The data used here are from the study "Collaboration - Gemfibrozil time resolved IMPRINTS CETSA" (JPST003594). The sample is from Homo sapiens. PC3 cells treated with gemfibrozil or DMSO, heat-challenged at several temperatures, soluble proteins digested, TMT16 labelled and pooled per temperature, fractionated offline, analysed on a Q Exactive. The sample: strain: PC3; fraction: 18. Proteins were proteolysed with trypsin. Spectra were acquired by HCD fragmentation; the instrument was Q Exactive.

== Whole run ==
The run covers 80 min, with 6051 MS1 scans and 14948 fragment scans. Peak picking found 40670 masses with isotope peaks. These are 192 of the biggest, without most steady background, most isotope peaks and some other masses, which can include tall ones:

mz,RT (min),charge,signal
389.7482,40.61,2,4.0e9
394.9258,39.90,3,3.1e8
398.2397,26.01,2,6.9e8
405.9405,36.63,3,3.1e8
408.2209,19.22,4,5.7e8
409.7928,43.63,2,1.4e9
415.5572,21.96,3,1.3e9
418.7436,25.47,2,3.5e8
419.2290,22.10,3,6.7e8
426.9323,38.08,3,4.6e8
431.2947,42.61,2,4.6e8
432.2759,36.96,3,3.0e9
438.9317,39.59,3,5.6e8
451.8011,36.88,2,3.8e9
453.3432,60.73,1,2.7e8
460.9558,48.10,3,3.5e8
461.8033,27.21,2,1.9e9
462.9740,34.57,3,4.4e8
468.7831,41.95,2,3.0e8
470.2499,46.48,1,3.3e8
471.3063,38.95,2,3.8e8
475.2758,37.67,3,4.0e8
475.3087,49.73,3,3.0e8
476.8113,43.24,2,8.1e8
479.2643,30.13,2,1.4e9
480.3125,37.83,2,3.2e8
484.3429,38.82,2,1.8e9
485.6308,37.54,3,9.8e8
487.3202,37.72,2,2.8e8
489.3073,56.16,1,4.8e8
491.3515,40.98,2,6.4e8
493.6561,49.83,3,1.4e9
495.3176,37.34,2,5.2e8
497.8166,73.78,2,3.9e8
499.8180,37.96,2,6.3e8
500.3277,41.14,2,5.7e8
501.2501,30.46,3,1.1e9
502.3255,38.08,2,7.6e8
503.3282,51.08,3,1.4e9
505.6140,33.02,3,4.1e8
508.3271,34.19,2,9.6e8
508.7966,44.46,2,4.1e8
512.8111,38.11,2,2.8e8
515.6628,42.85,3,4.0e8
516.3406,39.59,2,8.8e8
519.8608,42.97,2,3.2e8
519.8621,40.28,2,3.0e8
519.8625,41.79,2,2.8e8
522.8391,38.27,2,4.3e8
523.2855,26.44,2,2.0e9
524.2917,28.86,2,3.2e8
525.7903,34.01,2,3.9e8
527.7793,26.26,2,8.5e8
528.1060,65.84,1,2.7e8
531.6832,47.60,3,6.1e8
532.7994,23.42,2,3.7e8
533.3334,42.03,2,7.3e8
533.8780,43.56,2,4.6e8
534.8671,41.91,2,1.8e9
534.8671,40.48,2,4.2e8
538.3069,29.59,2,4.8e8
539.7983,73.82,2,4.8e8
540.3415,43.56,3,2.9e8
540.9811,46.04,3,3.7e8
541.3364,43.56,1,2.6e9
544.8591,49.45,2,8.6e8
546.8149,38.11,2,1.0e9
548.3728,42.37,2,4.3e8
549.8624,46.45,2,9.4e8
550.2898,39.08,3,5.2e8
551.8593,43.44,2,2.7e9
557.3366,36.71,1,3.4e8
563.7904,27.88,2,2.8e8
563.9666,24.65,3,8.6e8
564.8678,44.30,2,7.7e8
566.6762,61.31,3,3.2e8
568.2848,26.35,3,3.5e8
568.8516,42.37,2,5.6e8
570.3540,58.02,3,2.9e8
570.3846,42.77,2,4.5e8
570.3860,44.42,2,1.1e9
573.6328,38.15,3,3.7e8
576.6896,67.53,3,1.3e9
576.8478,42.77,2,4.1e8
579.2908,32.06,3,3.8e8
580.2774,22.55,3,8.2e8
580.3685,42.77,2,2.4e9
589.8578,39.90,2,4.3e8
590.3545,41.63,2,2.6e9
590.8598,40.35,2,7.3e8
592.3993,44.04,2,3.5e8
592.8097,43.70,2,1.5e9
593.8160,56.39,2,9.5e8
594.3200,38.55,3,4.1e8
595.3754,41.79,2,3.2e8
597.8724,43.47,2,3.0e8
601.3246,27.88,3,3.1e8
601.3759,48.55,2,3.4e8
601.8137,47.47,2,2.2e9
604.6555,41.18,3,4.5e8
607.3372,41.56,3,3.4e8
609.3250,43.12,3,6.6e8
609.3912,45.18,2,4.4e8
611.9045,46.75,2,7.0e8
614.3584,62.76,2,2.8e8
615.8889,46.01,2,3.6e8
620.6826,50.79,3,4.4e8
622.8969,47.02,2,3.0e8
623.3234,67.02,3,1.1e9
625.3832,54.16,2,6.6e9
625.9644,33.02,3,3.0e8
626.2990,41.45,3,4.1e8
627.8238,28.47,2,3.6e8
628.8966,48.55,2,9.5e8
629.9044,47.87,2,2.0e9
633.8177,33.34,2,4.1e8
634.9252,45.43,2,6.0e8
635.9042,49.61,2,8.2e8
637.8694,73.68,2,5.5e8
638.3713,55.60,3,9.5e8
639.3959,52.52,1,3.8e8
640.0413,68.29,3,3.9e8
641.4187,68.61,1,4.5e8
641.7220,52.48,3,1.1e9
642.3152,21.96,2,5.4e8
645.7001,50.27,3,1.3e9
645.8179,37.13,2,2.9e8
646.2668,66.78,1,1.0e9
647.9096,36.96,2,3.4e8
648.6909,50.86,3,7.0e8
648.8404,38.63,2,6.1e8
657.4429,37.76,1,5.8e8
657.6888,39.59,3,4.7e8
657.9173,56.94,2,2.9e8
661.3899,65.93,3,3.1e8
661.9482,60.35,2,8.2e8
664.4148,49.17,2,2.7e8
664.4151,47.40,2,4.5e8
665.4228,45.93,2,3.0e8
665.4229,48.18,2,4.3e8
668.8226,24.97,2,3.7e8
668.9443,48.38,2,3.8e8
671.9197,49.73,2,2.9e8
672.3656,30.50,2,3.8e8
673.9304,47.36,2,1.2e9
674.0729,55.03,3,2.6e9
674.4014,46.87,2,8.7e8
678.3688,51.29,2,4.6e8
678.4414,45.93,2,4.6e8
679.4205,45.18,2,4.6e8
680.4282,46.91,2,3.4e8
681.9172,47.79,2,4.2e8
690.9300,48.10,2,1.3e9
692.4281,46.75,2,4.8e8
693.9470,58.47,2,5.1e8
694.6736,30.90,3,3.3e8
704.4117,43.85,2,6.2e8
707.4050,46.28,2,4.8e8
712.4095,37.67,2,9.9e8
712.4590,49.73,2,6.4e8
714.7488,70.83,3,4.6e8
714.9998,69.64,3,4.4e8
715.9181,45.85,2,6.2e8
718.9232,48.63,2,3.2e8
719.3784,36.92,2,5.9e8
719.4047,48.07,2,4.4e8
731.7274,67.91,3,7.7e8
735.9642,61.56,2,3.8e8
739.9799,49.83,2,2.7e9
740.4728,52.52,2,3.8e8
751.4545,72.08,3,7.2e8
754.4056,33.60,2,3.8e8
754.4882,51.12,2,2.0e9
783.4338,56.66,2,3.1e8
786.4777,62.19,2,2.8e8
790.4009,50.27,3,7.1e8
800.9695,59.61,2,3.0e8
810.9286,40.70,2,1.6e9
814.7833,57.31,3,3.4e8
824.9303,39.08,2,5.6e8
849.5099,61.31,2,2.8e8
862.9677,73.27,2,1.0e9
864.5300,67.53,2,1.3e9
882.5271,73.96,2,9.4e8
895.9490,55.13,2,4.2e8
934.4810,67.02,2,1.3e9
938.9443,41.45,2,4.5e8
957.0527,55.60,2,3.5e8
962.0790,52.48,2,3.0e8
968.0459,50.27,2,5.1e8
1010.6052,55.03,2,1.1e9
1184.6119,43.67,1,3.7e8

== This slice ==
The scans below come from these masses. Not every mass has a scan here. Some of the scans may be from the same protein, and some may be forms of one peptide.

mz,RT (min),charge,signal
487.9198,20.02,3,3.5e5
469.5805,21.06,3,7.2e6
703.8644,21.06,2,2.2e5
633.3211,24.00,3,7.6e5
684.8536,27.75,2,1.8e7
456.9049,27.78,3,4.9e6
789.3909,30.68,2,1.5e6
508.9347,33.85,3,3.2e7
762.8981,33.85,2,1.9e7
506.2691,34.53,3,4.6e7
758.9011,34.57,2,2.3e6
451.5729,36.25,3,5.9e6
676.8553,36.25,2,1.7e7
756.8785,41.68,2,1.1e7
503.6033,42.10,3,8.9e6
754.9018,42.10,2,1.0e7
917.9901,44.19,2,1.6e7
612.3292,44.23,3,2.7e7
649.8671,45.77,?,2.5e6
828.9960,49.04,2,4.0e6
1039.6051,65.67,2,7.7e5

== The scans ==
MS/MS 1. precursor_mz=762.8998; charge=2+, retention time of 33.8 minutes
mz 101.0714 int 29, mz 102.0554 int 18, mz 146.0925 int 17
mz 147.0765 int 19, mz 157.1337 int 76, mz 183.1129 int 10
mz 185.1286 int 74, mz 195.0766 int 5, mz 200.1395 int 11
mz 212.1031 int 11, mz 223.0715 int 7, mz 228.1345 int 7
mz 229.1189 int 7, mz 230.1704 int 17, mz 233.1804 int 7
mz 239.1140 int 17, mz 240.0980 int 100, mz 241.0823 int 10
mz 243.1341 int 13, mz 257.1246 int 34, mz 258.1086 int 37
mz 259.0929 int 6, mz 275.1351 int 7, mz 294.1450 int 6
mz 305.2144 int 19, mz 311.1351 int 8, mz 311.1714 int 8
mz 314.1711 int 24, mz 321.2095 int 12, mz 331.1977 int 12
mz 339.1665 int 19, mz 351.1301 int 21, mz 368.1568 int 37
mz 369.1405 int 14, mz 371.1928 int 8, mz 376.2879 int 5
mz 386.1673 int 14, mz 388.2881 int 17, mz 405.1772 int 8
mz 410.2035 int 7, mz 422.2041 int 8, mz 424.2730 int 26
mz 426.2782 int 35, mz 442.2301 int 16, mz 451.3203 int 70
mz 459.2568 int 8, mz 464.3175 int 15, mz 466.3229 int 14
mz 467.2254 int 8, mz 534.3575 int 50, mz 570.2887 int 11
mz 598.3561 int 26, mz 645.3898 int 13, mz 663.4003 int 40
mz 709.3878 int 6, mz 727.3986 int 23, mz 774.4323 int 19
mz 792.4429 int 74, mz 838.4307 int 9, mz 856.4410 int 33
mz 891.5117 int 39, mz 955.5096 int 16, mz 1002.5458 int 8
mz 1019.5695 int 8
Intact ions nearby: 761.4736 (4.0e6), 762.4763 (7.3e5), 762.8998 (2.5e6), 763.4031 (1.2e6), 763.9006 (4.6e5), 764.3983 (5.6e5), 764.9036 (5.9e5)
Top hit: ALEQQVEEM[Oxidation]K[TMTpro] 99%
Source protein: Myosin-9 (MYH9, P35579)
Fragment assignments: 157.1337 = a2, 792.4429 = y4-CH4SO, 185.1286 = b2, 451.3203 = y1, 534.3575 = y2-CH4SO, 663.4003 = y3-CH4SO, 891.5117 = y5-CH4SO, 368.1568 = EQQ-H2O internal, 856.4410 = y4, 101.0714 = imm. Q, 598.3561 = y2, 314.1711 = b3, 727.3986 = y3, 305.2144 = intact tag, 102.0554 = imm. E, 955.5096 = y5, 442.2301 = b4, 386.1673 = EQQ internal, 570.2887 = b5, 838.4307 = y4-H2O, 1019.5695 = y6-CH4SO, 371.1928 = LEQ internal, 709.3878 = y3-H2O

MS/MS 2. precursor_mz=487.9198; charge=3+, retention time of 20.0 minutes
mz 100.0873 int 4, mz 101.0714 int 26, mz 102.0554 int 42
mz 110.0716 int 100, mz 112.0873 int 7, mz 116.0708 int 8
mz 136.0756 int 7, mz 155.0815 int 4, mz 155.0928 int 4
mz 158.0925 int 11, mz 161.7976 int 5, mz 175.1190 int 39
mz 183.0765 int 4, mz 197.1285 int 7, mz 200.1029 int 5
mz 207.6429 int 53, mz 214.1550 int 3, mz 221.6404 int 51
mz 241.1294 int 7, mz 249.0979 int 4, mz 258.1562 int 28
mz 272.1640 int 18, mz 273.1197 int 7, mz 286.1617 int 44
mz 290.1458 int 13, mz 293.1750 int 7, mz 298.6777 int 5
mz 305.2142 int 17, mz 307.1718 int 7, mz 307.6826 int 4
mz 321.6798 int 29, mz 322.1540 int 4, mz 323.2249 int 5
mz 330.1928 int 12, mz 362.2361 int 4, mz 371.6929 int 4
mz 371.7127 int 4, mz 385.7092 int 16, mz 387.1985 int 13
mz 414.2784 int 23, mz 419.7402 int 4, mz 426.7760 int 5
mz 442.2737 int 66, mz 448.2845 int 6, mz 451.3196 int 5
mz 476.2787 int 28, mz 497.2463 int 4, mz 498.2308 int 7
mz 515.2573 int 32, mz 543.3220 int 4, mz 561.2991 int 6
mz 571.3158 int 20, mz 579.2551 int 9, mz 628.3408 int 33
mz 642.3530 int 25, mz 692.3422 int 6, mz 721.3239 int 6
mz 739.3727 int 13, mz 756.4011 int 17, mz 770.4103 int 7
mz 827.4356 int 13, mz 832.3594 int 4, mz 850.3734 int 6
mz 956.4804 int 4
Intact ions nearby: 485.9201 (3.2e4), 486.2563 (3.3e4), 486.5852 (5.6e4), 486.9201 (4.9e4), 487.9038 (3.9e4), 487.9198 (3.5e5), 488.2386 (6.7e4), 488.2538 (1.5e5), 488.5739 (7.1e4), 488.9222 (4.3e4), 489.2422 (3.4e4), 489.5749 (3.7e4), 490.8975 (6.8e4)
Top hit: [TMTpro]-HEAQIQEM[Oxidation]R 99%
Source protein: Myosin-9 (MYH9, P35579)
Fragment assignments: 110.0716 = imm. H, 442.2737 = b1, 221.6404 = b1(2+), 286.1617 = b2(2+), 102.0554 = imm. E, 175.1190 = y1, 628.3408 = y5-CH4SO, 515.2573 = y4-CH4SO, 321.6798 = b3(2+), 258.1562 = y2-CH4SO, 101.0714 = imm. Q, 642.3530 = b3, 414.2784 = a1, 571.3158 = b2, 756.4011 = y6-CH4SO, 305.2142 = intact tag, 385.7092 = b4(2+), 387.1985 = y3-CH4SO, 827.4356 = y7-CH4SO, 158.0925 = y1-NH3, 579.2551 = y4, 770.4103 = b4, 112.0873 = imm. R-NH3, 692.3422 = y5, 200.1029 = AQ internal, 322.1540 = y2, 956.4804 = y8-CH4SO, 543.3220 = a2

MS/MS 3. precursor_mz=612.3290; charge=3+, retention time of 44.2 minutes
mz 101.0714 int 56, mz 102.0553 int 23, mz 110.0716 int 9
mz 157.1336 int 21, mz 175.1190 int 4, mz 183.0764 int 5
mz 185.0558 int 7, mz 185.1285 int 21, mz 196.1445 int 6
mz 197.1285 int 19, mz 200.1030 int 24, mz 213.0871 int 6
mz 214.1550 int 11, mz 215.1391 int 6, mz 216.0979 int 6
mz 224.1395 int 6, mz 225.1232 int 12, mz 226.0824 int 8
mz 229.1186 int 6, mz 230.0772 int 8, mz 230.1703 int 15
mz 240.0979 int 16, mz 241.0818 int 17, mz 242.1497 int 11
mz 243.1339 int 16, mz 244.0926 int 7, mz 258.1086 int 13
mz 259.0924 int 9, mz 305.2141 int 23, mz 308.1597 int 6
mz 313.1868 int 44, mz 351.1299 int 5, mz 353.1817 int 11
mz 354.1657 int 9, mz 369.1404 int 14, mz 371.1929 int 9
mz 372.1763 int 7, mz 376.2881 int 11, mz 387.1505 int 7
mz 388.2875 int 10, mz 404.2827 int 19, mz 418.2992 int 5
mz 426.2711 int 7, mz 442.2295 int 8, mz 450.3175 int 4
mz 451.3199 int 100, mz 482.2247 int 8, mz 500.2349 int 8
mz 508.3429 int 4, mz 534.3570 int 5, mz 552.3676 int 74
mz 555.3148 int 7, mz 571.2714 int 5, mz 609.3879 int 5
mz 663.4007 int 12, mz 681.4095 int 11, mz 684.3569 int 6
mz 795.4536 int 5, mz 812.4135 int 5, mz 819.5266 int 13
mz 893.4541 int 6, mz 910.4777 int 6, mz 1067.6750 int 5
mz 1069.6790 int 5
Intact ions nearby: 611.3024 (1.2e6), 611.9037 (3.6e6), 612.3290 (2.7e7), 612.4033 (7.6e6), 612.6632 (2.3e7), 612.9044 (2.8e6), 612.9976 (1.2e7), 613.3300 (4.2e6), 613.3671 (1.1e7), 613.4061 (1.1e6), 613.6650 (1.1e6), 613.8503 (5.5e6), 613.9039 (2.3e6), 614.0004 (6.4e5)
Top hit: IAQLEEQLDNETK[TMTpro] 99%
Source protein: Myosin-9 (MYH9, P35579)
Fragment assignments: 451.3199 = y1, 552.3676 = y2, 101.0714 = imm. Q, 313.1868 = b3, 305.2141 = intact tag, 102.0553 = imm. E, 185.1285 = b2, 157.1336 = a2, 369.1404 = EEQ-H2O internal, 663.4007 = y3-H2O, 681.4095 = y3, 353.1817 = QLE-H2O internal, 354.1657 = LEE-H2O internal, 371.1929 = QLE internal, 500.2349 = QLEE internal, 442.2295 = AQLE internal, 372.1763 = LEE internal, 426.2711 = b4, 555.3148 = b5, 387.1505 = EEQ internal, 893.4541 = y5-NH3, 910.4777 = y5, 684.3569 = b6, 795.4536 = y4, 534.3570 = y2-H2O, 812.4135 = b7

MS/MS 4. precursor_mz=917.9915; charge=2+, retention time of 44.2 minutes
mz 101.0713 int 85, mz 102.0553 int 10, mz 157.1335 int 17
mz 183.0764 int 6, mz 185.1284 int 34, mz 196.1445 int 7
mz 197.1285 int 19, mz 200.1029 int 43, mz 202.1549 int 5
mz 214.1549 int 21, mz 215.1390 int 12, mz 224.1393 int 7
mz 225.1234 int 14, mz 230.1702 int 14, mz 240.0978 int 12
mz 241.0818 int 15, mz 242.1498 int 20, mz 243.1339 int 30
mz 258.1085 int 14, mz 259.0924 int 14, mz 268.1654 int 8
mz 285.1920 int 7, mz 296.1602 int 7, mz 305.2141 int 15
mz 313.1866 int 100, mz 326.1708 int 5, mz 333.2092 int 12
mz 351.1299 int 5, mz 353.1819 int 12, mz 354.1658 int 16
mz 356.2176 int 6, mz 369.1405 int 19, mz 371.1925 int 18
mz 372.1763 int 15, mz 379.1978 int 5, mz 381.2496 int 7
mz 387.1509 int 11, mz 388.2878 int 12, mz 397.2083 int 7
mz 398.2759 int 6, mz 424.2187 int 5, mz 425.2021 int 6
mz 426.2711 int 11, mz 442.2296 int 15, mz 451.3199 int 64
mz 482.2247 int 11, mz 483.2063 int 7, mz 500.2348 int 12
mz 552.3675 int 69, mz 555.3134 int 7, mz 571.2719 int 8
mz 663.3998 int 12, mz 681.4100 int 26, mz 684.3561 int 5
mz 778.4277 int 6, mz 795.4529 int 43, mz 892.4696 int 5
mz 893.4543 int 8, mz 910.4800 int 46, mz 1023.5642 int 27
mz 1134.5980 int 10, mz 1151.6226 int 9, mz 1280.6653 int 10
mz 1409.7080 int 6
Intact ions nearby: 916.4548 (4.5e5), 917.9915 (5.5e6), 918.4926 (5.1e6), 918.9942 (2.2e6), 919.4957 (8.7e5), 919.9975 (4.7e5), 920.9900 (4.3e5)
The same neutral mass as scan 3, at another charge and at about the same time. Recurring here: scan 3's b4, b5, b6, y1, y2, y3, y4 and y5.
Top hit: IAQLEEQLDNETK[TMTpro] 99%
Source protein: Myosin-9 (MYH9, P35579)
Fragment assignments: 313.1866 = b3, 101.0713 = imm. Q, 552.3675 = y2, 451.3199 = y1, 910.4800 = y5, 795.4529 = y4, 200.1029 = AQ internal, 185.1284 = b2, 243.1339 = LE internal, 1023.5642 = y6, 681.4100 = y3, 214.1549 = QL-CO internal, 242.1498 = QL internal, 369.1405 = EEQ-H2O internal, 371.1925 = QLE internal, 157.1335 = a2, 354.1658 = LEE-H2O internal, 241.0818 = EE-H2O internal, 305.2141 = intact tag, 442.2296 = AQLE internal, 372.1763 = LEE internal, 258.1085 = EQ internal, 259.0924 = EE internal, 225.1234 = LE-H2O internal, 240.0978 = EQ-H2O internal, 663.3998 = y3-H2O, 500.2348 = QLEE internal, 353.1819 = QLE-H2O internal, 215.1390 = LE-CO internal, 426.2711 = b4, 387.1509 = EEQ internal, 1134.5980 = y7-NH3, 102.0553 = imm. E, 1280.6653 = y8, 1151.6226 = y7, 893.4543 = y5-NH3, 296.1602 = b3-NH3, 555.3134 = b5, 285.1920 = a3, 1409.7080 = y9, 398.2759 = a4, 778.4277 = y4-NH3, 684.3561 = b6, 892.4696 = y5-H2O

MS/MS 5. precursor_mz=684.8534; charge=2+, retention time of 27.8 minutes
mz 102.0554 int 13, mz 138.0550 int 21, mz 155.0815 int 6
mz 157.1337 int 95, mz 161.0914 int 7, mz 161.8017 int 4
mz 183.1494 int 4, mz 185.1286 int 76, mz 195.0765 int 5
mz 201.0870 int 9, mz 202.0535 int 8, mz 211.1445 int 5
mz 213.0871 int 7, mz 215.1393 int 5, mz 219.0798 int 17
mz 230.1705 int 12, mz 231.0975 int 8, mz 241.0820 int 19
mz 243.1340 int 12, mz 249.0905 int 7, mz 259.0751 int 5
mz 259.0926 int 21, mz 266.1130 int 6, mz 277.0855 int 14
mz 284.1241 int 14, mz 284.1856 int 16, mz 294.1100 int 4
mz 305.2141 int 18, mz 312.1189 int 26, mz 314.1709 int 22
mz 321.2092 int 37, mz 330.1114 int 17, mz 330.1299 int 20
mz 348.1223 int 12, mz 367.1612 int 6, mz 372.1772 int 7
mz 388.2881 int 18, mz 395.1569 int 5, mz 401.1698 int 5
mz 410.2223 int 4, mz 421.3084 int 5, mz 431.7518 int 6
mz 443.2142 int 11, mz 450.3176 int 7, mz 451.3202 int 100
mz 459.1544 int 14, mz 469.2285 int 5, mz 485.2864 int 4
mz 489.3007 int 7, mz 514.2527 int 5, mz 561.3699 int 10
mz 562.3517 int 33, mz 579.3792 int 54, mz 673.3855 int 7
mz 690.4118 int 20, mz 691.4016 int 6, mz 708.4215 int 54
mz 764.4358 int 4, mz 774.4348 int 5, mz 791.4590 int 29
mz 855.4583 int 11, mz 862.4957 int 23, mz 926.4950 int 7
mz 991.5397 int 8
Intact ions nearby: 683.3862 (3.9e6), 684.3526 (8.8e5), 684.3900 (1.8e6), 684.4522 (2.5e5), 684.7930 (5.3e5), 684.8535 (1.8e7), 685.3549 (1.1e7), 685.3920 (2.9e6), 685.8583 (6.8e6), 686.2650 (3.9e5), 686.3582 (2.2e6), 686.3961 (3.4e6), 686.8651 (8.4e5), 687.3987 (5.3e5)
Top hit: ALEEAM[Oxidation]EQK[TMTpro] 99%
Source protein: Myosin-9 (MYH9, P35579)
Fragment assignments: 451.3202 = y1, 157.1337 = a2, 185.1286 = b2, 708.4215 = y3, 579.3792 = y2, 562.3517 = y2-NH3, 791.4590 = y4-CH4SO, 312.1189 = EEA-H2O internal, 862.4957 = y5-CH4SO, 314.1709 = b3, 259.0926 = EE internal, 690.4118 = y3-H2O, 330.1299 = EEA internal, 241.0820 = EE-H2O internal, 305.2141 = intact tag, 219.0798 = AM[Oxidation] internal, 330.1114 = EAM[Oxidation]-H2O internal, 277.0855 = M[Oxidation]E internal, 102.0554 = imm. E, 243.1340 = LE internal, 348.1223 = EAM[Oxidation] internal, 855.4583 = y4, 443.2142 = b4, 561.3699 = y2-H2O, 201.0870 = EA internal, 231.0975 = EE-CO internal, 991.5397 = y6-CH4SO, 372.1772 = LEE internal, 249.0905 = M[Oxidation]E-CO internal, 926.4950 = y5, 691.4016 = y3-NH3, 514.2527 = b5, 215.1393 = LE-CO internal, 259.0751 = M[Oxidation]E-H2O internal

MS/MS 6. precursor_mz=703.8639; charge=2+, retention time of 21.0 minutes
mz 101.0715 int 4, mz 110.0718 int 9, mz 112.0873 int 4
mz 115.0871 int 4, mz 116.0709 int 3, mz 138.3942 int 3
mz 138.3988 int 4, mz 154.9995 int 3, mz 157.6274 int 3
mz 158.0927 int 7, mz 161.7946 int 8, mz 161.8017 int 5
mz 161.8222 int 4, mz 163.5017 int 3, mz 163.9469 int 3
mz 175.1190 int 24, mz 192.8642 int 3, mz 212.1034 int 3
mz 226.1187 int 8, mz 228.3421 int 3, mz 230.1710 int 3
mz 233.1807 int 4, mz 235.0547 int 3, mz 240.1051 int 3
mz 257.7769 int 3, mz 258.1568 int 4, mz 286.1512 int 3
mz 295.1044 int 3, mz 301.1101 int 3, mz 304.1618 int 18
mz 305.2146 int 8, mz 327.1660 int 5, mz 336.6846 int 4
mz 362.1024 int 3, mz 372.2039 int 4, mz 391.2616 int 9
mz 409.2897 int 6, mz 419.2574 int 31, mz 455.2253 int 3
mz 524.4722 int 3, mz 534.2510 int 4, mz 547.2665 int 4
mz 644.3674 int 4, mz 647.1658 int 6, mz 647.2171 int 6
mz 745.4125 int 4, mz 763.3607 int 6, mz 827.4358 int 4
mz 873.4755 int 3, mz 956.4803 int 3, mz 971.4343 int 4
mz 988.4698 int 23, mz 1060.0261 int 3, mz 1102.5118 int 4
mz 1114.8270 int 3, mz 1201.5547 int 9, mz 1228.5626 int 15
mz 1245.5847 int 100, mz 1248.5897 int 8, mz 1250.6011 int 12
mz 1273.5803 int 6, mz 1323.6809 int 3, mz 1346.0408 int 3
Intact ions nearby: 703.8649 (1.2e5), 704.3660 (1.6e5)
Top hit: [TMTpro]-NPQTQTEER 99%
Source protein: E3 ubiquitin-protein ligase RNF213 (RNF213, Q63HN8)
Fragment assignments: 419.2574 = b1, 175.1190 = y1, 988.4698 = y8, 304.1618 = y2, 391.2616 = a1, 305.2146 = intact tag, 158.0927 = y1-NH3, 763.3607 = y6, 327.1660 = PQT internal, 101.0715 = imm. Q, 644.3674 = b3, 112.0873 = imm. R-NH3, 534.2510 = y4, 971.4343 = y8-NH3, 745.4125 = b4, 873.4755 = b5, 286.1512 = y2-H2O, 455.2253 = PQTQ internal

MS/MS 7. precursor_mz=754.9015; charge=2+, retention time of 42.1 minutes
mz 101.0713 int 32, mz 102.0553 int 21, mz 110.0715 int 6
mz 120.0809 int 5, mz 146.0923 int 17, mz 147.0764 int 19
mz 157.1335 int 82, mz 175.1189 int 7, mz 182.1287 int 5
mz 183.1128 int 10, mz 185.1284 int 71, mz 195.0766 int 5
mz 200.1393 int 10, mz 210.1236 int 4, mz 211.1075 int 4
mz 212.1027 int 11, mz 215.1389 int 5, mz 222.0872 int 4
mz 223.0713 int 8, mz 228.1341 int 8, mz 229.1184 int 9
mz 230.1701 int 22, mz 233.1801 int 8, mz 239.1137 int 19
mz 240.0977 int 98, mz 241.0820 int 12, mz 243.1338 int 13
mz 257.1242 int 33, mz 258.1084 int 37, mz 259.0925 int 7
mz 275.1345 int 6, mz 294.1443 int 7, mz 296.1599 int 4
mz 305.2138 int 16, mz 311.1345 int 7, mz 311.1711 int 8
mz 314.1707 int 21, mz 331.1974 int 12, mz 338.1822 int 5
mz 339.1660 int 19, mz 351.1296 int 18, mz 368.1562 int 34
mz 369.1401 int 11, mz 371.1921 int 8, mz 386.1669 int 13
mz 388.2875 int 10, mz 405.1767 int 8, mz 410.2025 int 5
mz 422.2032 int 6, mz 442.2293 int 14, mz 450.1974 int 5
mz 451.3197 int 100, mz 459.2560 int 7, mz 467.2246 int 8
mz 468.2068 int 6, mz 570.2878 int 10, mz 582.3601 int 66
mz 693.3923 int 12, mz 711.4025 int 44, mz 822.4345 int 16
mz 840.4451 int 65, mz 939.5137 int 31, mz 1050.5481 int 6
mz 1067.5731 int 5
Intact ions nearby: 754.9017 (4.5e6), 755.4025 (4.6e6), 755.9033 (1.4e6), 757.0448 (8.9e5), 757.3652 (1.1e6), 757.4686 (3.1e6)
Compared with scan 1, the neutral mass is about 16.00 Da lighter. Recurring here: scan 1's b2, b3, b4, b5 and y1. Moved by the same mass: scan 1's y2 to 582.3601, y3 to 711.4025, y4 to 840.4451, y5 to 939.5137.
Top hit: ALEQQVEEMK[TMTpro] 99%
Source protein: Myosin-9 (MYH9, P35579)
Fragment assignments: 451.3197 = y1, 240.0977 = EQ-H2O internal, 157.1335 = a2, 185.1284 = b2, 582.3601 = y2, 840.4451 = y4, 711.4025 = y3, 258.1084 = EQ internal, 368.1562 = EQQ-H2O internal, 257.1242 = QQ internal, 101.0713 = imm. Q, 939.5137 = y5, 314.1707 = b3, 102.0553 = imm. E, 822.4345 = y4-H2O, 305.2138 = intact tag, 442.2293 = b4, 386.1669 = EQQ internal, 243.1338 = LE internal, 241.0820 = EE-H2O internal, 693.3923 = y3-H2O, 570.2878 = b5, 200.1393 = QV-CO internal, 229.1184 = VE internal, 371.1921 = LEQ internal, 228.1341 = QV internal, 259.0925 = EE internal, 1050.5481 = y6-NH3, 1067.5731 = y6, 215.1389 = LE-CO internal, 211.1075 = VE-H2O internal, 296.1599 = b3-H2O

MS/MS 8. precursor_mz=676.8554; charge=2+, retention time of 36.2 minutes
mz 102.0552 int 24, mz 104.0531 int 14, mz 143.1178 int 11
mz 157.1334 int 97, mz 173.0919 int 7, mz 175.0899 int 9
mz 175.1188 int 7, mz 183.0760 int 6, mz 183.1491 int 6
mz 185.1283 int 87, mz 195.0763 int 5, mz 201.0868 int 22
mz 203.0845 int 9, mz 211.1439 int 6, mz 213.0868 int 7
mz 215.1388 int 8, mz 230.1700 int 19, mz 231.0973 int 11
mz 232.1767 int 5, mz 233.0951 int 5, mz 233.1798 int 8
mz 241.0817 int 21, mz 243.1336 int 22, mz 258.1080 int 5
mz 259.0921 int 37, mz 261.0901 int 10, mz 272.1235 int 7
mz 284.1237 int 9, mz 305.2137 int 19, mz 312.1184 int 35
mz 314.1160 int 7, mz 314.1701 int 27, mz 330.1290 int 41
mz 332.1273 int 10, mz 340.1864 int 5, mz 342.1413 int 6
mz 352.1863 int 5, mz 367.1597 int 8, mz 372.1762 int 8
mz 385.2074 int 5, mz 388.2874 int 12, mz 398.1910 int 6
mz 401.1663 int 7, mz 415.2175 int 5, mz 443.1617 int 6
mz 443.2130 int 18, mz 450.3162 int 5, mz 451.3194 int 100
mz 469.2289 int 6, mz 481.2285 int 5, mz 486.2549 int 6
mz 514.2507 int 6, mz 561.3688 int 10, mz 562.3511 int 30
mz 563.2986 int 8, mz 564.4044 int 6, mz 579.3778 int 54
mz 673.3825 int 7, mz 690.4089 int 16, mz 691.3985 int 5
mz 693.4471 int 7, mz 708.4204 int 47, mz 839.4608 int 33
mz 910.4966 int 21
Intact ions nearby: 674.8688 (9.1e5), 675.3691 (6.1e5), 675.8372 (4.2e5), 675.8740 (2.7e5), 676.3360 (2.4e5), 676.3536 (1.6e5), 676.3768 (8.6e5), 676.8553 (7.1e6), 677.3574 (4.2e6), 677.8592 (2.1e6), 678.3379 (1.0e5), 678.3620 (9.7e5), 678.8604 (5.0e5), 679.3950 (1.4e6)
Compared with scan 5, the neutral mass is about 16.00 Da lighter. The peaks in common include scan 5's b2, b3, b4, b5, y1, y2 and y3. Shifted by that mass: scan 5's y4 to 839.4608, y5 to 910.4966.
Top hit: ALEEAMEQK[TMTpro] 99%
Source protein: Myosin-9 (MYH9, P35579)
Fragment assignments: 451.3194 = y1, 157.1334 = a2, 185.1283 = b2, 579.3778 = y2, 708.4204 = y3, 330.1290 = EEA internal, 259.0921 = EE internal, 312.1184 = EEA-H2O internal, 839.4608 = y4, 562.3511 = y2-NH3, 314.1701 = b3, 102.0552 = imm. E, 201.0868 = EA internal, 243.1336 = LE internal, 241.0817 = EE-H2O internal, 910.4966 = y5, 305.2137 = intact tag, 443.2130 = b4, 690.4089 = y3-H2O, 104.0531 = imm. M, 231.0973 = EE-CO internal, 261.0901 = ME internal, 332.1273 = EAM internal, 561.3688 = y2-H2O, 175.0899 = AM-CO internal, 203.0845 = AM internal, 372.1762 = LEE internal, 215.1388 = LE-CO internal, 314.1160 = EAM-H2O internal, 173.0919 = EA-CO internal, 486.2549 = a5, 514.2507 = b5, 183.0760 = EA-H2O internal, 691.3985 = y3-NH3, 233.0951 = ME-CO internal, 258.1080 = EQ internal, 415.2175 = a4

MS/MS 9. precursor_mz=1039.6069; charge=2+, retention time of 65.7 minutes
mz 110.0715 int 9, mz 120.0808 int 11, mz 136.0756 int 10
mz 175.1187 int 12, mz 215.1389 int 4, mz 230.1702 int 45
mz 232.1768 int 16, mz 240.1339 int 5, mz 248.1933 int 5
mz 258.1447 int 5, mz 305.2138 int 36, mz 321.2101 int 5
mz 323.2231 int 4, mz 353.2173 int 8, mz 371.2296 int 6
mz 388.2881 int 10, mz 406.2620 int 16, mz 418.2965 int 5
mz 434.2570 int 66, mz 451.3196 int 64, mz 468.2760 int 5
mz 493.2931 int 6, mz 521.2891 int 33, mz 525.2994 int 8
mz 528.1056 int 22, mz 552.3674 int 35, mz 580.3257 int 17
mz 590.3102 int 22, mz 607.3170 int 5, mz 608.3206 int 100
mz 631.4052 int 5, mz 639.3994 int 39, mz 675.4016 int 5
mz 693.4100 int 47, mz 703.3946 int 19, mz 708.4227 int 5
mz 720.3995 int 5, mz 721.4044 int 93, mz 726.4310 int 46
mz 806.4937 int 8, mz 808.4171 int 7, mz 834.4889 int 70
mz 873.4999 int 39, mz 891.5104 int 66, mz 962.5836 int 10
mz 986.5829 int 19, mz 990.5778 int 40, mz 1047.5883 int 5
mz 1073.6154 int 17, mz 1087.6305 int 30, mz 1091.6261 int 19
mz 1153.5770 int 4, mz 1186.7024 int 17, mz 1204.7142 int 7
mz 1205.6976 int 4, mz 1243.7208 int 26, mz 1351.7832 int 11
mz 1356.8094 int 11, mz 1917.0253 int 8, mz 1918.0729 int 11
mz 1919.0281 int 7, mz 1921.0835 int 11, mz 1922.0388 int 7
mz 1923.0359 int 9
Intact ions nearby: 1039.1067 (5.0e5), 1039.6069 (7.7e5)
Top hit: [TMTpro]-ESSIIGVTLFSSTK[TMTpro] isolated at M+1 99%
Source protein: Quinone oxidoreductase (CRYZ, Q08257)
Fragment assignments: 608.3206 = b3, 721.4044 = b4, 834.4889 = b5, 891.5104 = b6, 434.2570 = b1, 451.3196 = y1, 693.4100 = a4, 726.4310 = y4, 990.5778 = b7, 873.4999 = y5, 639.3994 = y3, 305.2138 = intact tag, 552.3674 = y2, 521.2891 = b2, 1087.6305 = y7, 1243.7208 = y9, 590.3102 = b3-H2O, 1091.6261 = b8, 986.5829 = y6, 703.3946 = b4-H2O, 1073.6154 = b8-H2O, 1186.7024 = y8, 580.3257 = a3, 406.2620 = a1, 1356.8094 = y10, 120.0808 = imm. F, 1351.7832 = b10, 962.5836 = a7, 806.4937 = a5, 1204.7142 = b9, 493.2931 = a2, 371.2296 = SIIG internal, 708.4227 = y4-H2O, 258.1447 = GVT internal, 240.1339 = GVT-H2O internal, 215.1389 = TL internal

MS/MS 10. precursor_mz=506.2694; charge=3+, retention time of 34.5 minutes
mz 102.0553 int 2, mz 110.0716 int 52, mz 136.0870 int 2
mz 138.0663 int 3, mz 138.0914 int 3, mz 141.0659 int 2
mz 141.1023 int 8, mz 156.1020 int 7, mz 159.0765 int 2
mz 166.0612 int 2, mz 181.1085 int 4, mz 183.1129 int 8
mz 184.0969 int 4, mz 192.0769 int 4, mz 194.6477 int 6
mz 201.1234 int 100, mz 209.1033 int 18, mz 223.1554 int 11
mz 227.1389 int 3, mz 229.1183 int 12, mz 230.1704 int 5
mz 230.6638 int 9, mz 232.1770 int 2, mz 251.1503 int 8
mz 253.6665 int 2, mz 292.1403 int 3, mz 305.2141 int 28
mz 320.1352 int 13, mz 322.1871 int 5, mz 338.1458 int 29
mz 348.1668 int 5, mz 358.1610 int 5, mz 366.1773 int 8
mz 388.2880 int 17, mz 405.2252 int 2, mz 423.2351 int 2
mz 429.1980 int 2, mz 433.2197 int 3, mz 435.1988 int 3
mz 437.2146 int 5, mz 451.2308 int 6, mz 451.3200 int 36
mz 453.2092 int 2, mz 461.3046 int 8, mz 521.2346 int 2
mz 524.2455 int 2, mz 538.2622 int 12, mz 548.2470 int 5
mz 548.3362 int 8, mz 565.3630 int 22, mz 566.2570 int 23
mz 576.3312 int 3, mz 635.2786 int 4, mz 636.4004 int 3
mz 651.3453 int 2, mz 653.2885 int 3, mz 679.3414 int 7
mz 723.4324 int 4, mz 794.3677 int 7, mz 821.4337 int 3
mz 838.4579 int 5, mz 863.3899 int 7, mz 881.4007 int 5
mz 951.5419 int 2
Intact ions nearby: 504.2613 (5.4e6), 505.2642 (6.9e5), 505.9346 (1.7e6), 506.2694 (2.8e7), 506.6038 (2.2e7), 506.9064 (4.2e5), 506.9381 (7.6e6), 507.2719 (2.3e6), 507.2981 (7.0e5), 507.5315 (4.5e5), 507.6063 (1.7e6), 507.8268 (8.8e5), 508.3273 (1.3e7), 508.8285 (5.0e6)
Top hit: DLEAHIDSANK[TMTpro] 99%
Source protein: Myosin-9 (MYH9, P35579)
Fragment assignments: 201.1234 = a2, 110.0716 = imm. H, 451.3200 = y1, 338.1458 = EAH internal, 305.2141 = intact tag, 566.2570 = b5, 565.3630 = y2, 209.1033 = AH internal, 320.1352 = EAH-H2O internal, 229.1183 = b2, 538.2622 = a5, 223.1554 = HI-CO internal, 366.1773 = HID internal, 548.3362 = y2-NH3, 251.1503 = HI internal, 794.3677 = b7, 679.3414 = b6, 863.3899 = b8-H2O, 451.2308 = LEAH internal, 838.4579 = y5, 548.2470 = b5-H2O, 358.1610 = b3, 437.2146 = AHID internal, 881.4007 = b8, 322.1871 = AHI internal, 181.1085 = AH-CO internal, 723.4324 = y4, 821.4337 = y5-NH3, 636.4004 = y3, 102.0553 = imm. E, 453.2092 = HIDS internal, 951.5419 = y6, 651.3453 = a6, 159.0765 = SA internal, 141.0659 = SA-H2O internal, 429.1980 = b4

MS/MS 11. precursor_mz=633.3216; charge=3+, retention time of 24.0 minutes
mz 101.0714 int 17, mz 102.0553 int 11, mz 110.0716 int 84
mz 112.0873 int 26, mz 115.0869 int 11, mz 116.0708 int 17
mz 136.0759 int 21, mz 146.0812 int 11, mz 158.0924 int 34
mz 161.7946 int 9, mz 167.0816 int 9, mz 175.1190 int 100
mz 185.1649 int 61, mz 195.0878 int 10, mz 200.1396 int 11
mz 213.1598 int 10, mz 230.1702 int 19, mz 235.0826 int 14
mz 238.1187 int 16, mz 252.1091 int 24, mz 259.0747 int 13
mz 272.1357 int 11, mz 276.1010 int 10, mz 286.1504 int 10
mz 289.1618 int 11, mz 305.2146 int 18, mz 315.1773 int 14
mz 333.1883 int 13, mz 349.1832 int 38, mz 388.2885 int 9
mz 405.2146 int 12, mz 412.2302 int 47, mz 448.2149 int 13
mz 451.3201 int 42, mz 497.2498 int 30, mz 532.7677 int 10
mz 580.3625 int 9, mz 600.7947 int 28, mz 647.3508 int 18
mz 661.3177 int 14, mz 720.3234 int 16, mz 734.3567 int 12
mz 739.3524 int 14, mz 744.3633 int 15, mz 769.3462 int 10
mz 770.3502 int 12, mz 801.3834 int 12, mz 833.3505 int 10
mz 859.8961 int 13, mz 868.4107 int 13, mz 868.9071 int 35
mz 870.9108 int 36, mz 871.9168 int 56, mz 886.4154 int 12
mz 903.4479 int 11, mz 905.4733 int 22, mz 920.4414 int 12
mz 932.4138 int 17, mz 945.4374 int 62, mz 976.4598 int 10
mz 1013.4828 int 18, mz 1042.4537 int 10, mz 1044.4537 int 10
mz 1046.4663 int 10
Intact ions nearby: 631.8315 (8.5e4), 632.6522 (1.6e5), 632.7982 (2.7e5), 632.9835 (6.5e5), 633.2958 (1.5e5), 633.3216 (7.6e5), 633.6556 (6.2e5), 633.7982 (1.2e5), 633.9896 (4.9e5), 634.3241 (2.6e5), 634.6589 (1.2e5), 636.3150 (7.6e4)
Top hit: [TMTpro]-DRDGTQSLAANDSSR isolated at M+1 50%
Source protein: Protein DOP1B (DOP1B, Q9Y3R5), if the peptide is right
Fragment assignments: 175.1190 = y1, 349.1832 = y3, 158.0924 = y1-NH3, 112.0873 = imm. R-NH3, 305.2146 = intact tag, 101.0714 = imm. Q, 720.3234 = y7, 739.3524 = y14(2+), 920.4414 = y9, 532.7677 = b7(2+)

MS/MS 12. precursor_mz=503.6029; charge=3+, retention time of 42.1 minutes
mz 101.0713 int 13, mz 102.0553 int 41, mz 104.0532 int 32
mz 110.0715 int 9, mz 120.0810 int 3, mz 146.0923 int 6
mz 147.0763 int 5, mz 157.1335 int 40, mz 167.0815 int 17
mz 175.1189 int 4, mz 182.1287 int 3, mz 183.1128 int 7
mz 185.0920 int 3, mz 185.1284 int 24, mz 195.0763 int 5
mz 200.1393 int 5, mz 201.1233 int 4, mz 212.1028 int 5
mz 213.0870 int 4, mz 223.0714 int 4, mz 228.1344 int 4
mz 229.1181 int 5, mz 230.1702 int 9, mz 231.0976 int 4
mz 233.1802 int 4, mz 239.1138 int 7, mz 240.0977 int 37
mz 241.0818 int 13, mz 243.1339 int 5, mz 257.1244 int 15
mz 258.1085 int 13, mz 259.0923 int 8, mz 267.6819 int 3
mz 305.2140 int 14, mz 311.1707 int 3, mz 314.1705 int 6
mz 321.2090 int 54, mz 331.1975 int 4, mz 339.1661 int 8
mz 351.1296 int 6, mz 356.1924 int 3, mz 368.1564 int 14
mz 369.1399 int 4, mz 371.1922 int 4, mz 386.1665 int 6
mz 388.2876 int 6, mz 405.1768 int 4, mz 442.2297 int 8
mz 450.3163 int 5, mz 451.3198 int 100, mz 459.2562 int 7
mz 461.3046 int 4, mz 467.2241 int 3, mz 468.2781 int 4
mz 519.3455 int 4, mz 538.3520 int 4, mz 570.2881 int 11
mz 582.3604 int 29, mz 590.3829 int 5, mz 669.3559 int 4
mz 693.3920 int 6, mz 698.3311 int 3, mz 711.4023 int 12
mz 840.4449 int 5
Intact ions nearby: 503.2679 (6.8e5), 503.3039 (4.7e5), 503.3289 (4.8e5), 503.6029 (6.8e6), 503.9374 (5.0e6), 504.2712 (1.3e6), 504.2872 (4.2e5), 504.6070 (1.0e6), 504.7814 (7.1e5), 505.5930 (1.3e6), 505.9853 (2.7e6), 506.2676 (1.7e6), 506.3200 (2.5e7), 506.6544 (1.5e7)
Same neutral mass as scan 7, in a different charge state and at about the same time. The peaks in common include that scan's b2, b3, b4, b5, y1, y2, y3 and y4.
Top hit: ALEQQVEEMK[TMTpro] 99%
Source protein: Myosin-9 (MYH9, P35579)
Fragment assignments: 451.3198 = y1, 102.0553 = imm. E, 157.1335 = a2, 104.0532 = imm. M, 582.3604 = y2, 185.1284 = b2, 368.1564 = EQQ-H2O internal, 305.2140 = intact tag, 101.0713 = imm. Q, 711.4023 = y3, 570.2881 = b5, 442.2297 = b4, 693.3920 = y3-H2O, 314.1705 = b3, 386.1665 = EQQ internal, 840.4449 = y4, 669.3559 = b6, 371.1922 = LEQ internal, 356.1924 = QQV internal

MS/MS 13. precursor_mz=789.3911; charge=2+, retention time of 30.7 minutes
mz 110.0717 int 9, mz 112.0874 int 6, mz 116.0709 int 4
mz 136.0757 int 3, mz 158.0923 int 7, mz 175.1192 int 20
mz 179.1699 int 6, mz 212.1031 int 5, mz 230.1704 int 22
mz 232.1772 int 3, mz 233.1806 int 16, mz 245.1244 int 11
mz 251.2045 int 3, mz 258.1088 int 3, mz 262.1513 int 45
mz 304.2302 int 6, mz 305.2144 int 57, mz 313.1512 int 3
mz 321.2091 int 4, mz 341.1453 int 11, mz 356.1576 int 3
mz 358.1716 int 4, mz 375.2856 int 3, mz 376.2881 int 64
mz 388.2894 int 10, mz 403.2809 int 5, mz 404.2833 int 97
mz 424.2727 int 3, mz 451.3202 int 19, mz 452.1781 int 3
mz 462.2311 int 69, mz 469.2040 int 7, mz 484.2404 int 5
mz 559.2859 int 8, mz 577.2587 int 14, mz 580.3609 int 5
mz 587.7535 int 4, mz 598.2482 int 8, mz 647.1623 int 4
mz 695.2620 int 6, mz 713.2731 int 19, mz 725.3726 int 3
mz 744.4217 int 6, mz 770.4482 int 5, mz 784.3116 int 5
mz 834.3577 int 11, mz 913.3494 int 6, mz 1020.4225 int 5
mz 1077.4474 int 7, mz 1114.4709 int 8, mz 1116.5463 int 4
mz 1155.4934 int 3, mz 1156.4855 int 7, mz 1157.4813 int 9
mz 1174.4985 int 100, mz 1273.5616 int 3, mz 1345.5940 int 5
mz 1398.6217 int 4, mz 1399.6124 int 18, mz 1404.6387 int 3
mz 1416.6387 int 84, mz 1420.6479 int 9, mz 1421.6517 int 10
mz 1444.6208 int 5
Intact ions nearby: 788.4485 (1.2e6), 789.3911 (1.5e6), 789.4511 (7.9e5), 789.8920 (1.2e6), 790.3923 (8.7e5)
Top hit: [TMTpro]-VPGGEQEDAESR 99%
Source protein: E3 ubiquitin-protein ligase RNF213 (RNF213, Q63HN8)
Fragment assignments: 1174.4985 = y11, 404.2833 = b1, 462.2311 = y4, 376.2881 = a1, 305.2144 = intact tag, 262.1513 = y2, 175.1192 = y1, 577.2587 = y5, 341.1453 = PGGE internal, 834.3577 = y7, 245.1244 = y2-NH3, 1157.4813 = y11-NH3, 598.2482 = PGGEQE internal, 469.2040 = PGGEQ internal, 1077.4474 = y10, 158.0923 = y1-NH3, 1156.4855 = y11-H2O, 112.0874 = imm. R-NH3, 744.4217 = b5, 1020.4225 = y9, 212.1031 = PGG internal, 587.7535 = y11(2+), 1116.5463 = b8, 258.1088 = EQ internal

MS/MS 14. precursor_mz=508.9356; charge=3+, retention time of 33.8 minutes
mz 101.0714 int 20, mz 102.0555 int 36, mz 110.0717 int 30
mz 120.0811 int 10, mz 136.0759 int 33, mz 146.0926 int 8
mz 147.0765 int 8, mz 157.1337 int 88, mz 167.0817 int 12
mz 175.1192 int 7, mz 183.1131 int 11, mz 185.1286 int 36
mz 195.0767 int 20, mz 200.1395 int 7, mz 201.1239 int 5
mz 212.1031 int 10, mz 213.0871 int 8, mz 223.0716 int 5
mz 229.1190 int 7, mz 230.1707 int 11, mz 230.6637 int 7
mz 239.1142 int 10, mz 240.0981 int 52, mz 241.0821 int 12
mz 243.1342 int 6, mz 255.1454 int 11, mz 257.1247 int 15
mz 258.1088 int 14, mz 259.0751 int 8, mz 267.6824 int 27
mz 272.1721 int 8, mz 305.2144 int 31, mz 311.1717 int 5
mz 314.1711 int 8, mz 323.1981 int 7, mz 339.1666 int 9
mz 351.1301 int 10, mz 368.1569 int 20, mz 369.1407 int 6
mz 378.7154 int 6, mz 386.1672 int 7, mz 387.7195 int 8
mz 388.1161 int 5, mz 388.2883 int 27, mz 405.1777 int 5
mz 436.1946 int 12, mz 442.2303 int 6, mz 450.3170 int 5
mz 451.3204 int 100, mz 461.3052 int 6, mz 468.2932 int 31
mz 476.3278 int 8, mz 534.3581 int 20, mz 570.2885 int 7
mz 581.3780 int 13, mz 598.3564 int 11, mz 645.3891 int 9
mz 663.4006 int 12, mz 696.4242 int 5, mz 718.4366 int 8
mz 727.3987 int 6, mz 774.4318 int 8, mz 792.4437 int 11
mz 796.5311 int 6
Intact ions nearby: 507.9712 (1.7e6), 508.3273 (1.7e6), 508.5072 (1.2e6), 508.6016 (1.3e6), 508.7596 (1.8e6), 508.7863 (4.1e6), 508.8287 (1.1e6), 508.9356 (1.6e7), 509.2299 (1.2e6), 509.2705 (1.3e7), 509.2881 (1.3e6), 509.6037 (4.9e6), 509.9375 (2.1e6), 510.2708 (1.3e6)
Same neutral mass as scan 1, in a different charge state and at about the same time. Shared peaks include scan 1's b2, b3, b4, b5, y1, y2 and y3.
Top hit: ALEQQVEEM[Oxidation]K[TMTpro] 99%
Source protein: Myosin-9 (MYH9, P35579)
Fragment assignments: 451.3204 = y1, 157.1337 = a2, 102.0555 = imm. E, 185.1286 = b2, 305.2144 = intact tag, 368.1569 = EQQ-H2O internal, 534.3581 = y2-CH4SO, 101.0714 = imm. Q, 663.4006 = y3-CH4SO, 598.3564 = y2, 792.4437 = y4-CH4SO, 314.1711 = b3, 570.2885 = b5, 386.1672 = EQQ internal, 442.2303 = b4, 727.3987 = y3

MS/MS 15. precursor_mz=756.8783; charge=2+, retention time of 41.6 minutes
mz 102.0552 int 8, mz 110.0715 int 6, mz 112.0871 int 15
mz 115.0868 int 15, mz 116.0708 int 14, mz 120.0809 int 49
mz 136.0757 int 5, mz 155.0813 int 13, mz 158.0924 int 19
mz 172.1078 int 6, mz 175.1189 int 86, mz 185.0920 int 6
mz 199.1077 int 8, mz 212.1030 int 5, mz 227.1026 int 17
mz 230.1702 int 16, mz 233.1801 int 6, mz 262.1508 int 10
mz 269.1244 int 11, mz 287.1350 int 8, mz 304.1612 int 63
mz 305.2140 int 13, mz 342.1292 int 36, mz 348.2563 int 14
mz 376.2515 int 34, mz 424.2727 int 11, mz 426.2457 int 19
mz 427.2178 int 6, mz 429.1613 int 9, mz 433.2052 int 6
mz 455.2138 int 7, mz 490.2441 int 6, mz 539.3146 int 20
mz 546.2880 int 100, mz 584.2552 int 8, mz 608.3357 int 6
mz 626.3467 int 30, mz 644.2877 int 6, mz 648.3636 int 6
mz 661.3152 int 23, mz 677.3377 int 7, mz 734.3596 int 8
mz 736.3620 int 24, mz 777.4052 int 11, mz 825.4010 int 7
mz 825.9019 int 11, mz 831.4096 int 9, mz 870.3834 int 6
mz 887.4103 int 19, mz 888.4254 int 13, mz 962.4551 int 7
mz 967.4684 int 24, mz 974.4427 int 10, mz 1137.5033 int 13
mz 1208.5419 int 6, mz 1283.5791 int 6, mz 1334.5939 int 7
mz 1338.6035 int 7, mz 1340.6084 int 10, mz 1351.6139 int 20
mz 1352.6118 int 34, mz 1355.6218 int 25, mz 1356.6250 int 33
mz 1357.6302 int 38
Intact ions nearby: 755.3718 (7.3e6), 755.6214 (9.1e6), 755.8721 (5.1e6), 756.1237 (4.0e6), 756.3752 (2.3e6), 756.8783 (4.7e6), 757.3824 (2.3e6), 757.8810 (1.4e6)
Top hit: [TMTpro]-AYSPEDLEER 99%
Source protein: Gem-associated protein 6 (GEMIN6, Q8WXD5)
Fragment assignments: 546.2880 = y4, 175.1189 = y1, 304.1612 = y2, 342.1292 = PED internal, 376.2515 = b1, 626.3467 = b3, 967.4684 = b6, 661.3152 = y5, 539.3146 = b2, 158.0924 = y1-NH3, 887.4103 = y7, 227.1026 = PE internal, 112.0871 = imm. R-NH3, 348.2563 = a1, 305.2140 = intact tag, 1137.5033 = y9, 974.4427 = y8, 429.1613 = SPED internal, 287.1350 = y2-NH3, 199.1077 = PE-CO internal, 584.2552 = PEDLE internal, 102.0552 = imm. E, 455.2138 = PEDL internal, 433.2052 = y3, 644.2877 = y5-NH3, 870.3834 = y7-NH3, 185.0920 = SP internal, 608.3357 = b3-H2O, 136.0757 = imm. Y

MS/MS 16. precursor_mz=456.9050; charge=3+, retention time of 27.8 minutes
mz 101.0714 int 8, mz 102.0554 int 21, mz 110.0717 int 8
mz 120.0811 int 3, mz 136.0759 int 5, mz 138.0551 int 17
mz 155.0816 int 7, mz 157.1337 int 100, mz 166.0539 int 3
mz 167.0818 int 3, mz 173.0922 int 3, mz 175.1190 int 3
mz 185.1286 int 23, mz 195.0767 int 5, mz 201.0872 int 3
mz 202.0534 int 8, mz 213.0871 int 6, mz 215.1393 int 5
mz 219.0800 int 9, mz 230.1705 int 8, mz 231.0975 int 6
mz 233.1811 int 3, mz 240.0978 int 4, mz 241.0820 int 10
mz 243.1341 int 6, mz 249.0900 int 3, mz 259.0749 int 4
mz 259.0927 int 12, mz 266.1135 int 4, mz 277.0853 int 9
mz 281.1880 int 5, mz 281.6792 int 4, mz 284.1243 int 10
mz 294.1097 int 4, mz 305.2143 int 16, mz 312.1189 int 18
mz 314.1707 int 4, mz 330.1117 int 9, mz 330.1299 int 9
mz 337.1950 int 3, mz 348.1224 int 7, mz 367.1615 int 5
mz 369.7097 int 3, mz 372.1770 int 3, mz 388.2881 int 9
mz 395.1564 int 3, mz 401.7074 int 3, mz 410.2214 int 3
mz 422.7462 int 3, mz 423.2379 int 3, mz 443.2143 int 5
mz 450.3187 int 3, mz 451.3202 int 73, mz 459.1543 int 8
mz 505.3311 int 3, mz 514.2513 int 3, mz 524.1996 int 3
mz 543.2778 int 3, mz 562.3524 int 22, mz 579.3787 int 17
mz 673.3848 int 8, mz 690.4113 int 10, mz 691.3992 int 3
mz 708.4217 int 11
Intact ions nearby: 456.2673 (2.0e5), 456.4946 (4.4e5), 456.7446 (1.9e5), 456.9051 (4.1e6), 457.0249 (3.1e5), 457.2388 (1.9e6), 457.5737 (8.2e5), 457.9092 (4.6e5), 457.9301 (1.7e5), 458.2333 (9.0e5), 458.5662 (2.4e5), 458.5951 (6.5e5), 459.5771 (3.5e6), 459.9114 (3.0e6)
The same neutral mass as scan 5, in a different charge state and at about the same time. Shared peaks include scan 5's b2, b3, b4, b5, y1, y2 and y3.
Top hit: ALEEAM[Oxidation]EQK[TMTpro] 99%
Source protein: Myosin-9 (MYH9, P35579)
Fragment assignments: 157.1337 = a2, 451.3202 = y1, 185.1286 = b2, 562.3524 = y2-NH3, 102.0554 = imm. E, 312.1189 = EEA-H2O internal, 579.3787 = y2, 305.2143 = intact tag, 259.0927 = EE internal, 708.4217 = y3, 241.0820 = EE-H2O internal, 690.4113 = y3-H2O, 330.1299 = EEA internal, 277.0853 = M[Oxidation]E internal, 330.1117 = EAM[Oxidation]-H2O internal, 219.0800 = AM[Oxidation] internal, 101.0714 = imm. Q, 348.1224 = EAM[Oxidation] internal, 231.0975 = EE-CO internal, 243.1341 = LE internal, 215.1393 = LE-CO internal, 443.2143 = b4, 281.6792 = y2-NH3(2+), 314.1707 = b3, 259.0749 = M[Oxidation]E-H2O internal, 201.0872 = EA internal, 514.2513 = b5, 372.1770 = LEE internal, 249.0900 = M[Oxidation]E-CO internal, 691.3992 = y3-NH3, 173.0922 = EA-CO internal

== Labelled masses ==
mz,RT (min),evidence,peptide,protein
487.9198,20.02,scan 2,[TMTpro]-HEAQIQEM[Oxidation]R,MYH9
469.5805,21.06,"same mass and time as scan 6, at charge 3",[TMTpro]-NPQTQTEER,RNF213
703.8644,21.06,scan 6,[TMTpro]-NPQTQTEER,RNF213
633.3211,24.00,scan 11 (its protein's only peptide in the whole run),[TMTpro]-DRDGTQSLAANDSSR isolated at M+1 (only a guess),"DOP1B, if the peptide is right (rests on one peptide)"
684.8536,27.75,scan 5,ALEEAM[Oxidation]EQK[TMTpro],MYH9
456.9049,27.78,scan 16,ALEEAM[Oxidation]EQK[TMTpro],MYH9
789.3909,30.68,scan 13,[TMTpro]-VPGGEQEDAESR,RNF213
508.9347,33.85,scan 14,ALEQQVEEM[Oxidation]K[TMTpro],MYH9
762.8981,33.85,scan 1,ALEQQVEEM[Oxidation]K[TMTpro],MYH9
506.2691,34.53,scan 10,DLEAHIDSANK[TMTpro],MYH9
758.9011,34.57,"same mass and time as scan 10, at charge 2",DLEAHIDSANK[TMTpro],MYH9
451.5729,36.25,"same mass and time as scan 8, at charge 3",ALEEAMEQK[TMTpro],MYH9
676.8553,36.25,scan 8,ALEEAMEQK[TMTpro],MYH9
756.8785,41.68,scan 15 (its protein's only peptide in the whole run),[TMTpro]-AYSPEDLEER,GEMIN6 (rests on one peptide)
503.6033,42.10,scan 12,ALEQQVEEMK[TMTpro],MYH9
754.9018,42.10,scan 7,ALEQQVEEMK[TMTpro],MYH9
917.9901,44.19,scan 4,IAQLEEQLDNETK[TMTpro],MYH9
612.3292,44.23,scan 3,IAQLEEQLDNETK[TMTpro],MYH9
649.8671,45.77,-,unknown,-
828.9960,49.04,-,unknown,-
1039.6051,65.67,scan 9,[TMTpro]-ESSIIGVTLFSSTK[TMTpro] isolated at M+1,CRYZ

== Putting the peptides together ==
- Scans 1, 2, 3, 4, 5, 7, 8, 10, 12, 14 and 16: 5 peptides of Myosin-9 (MYH9, P35579). These scans cover residues 1183-1191, 1484-1492, 1529-1538, 1621-1631 and 1816-1828 of its 1960 residues.
- Scans 6 and 13: 2 peptides of E3 ubiquitin-protein ligase RNF213 (RNF213, Q63HN8). These scans cover residues 3029-3040 and 5143-5151 of its 5207 residues.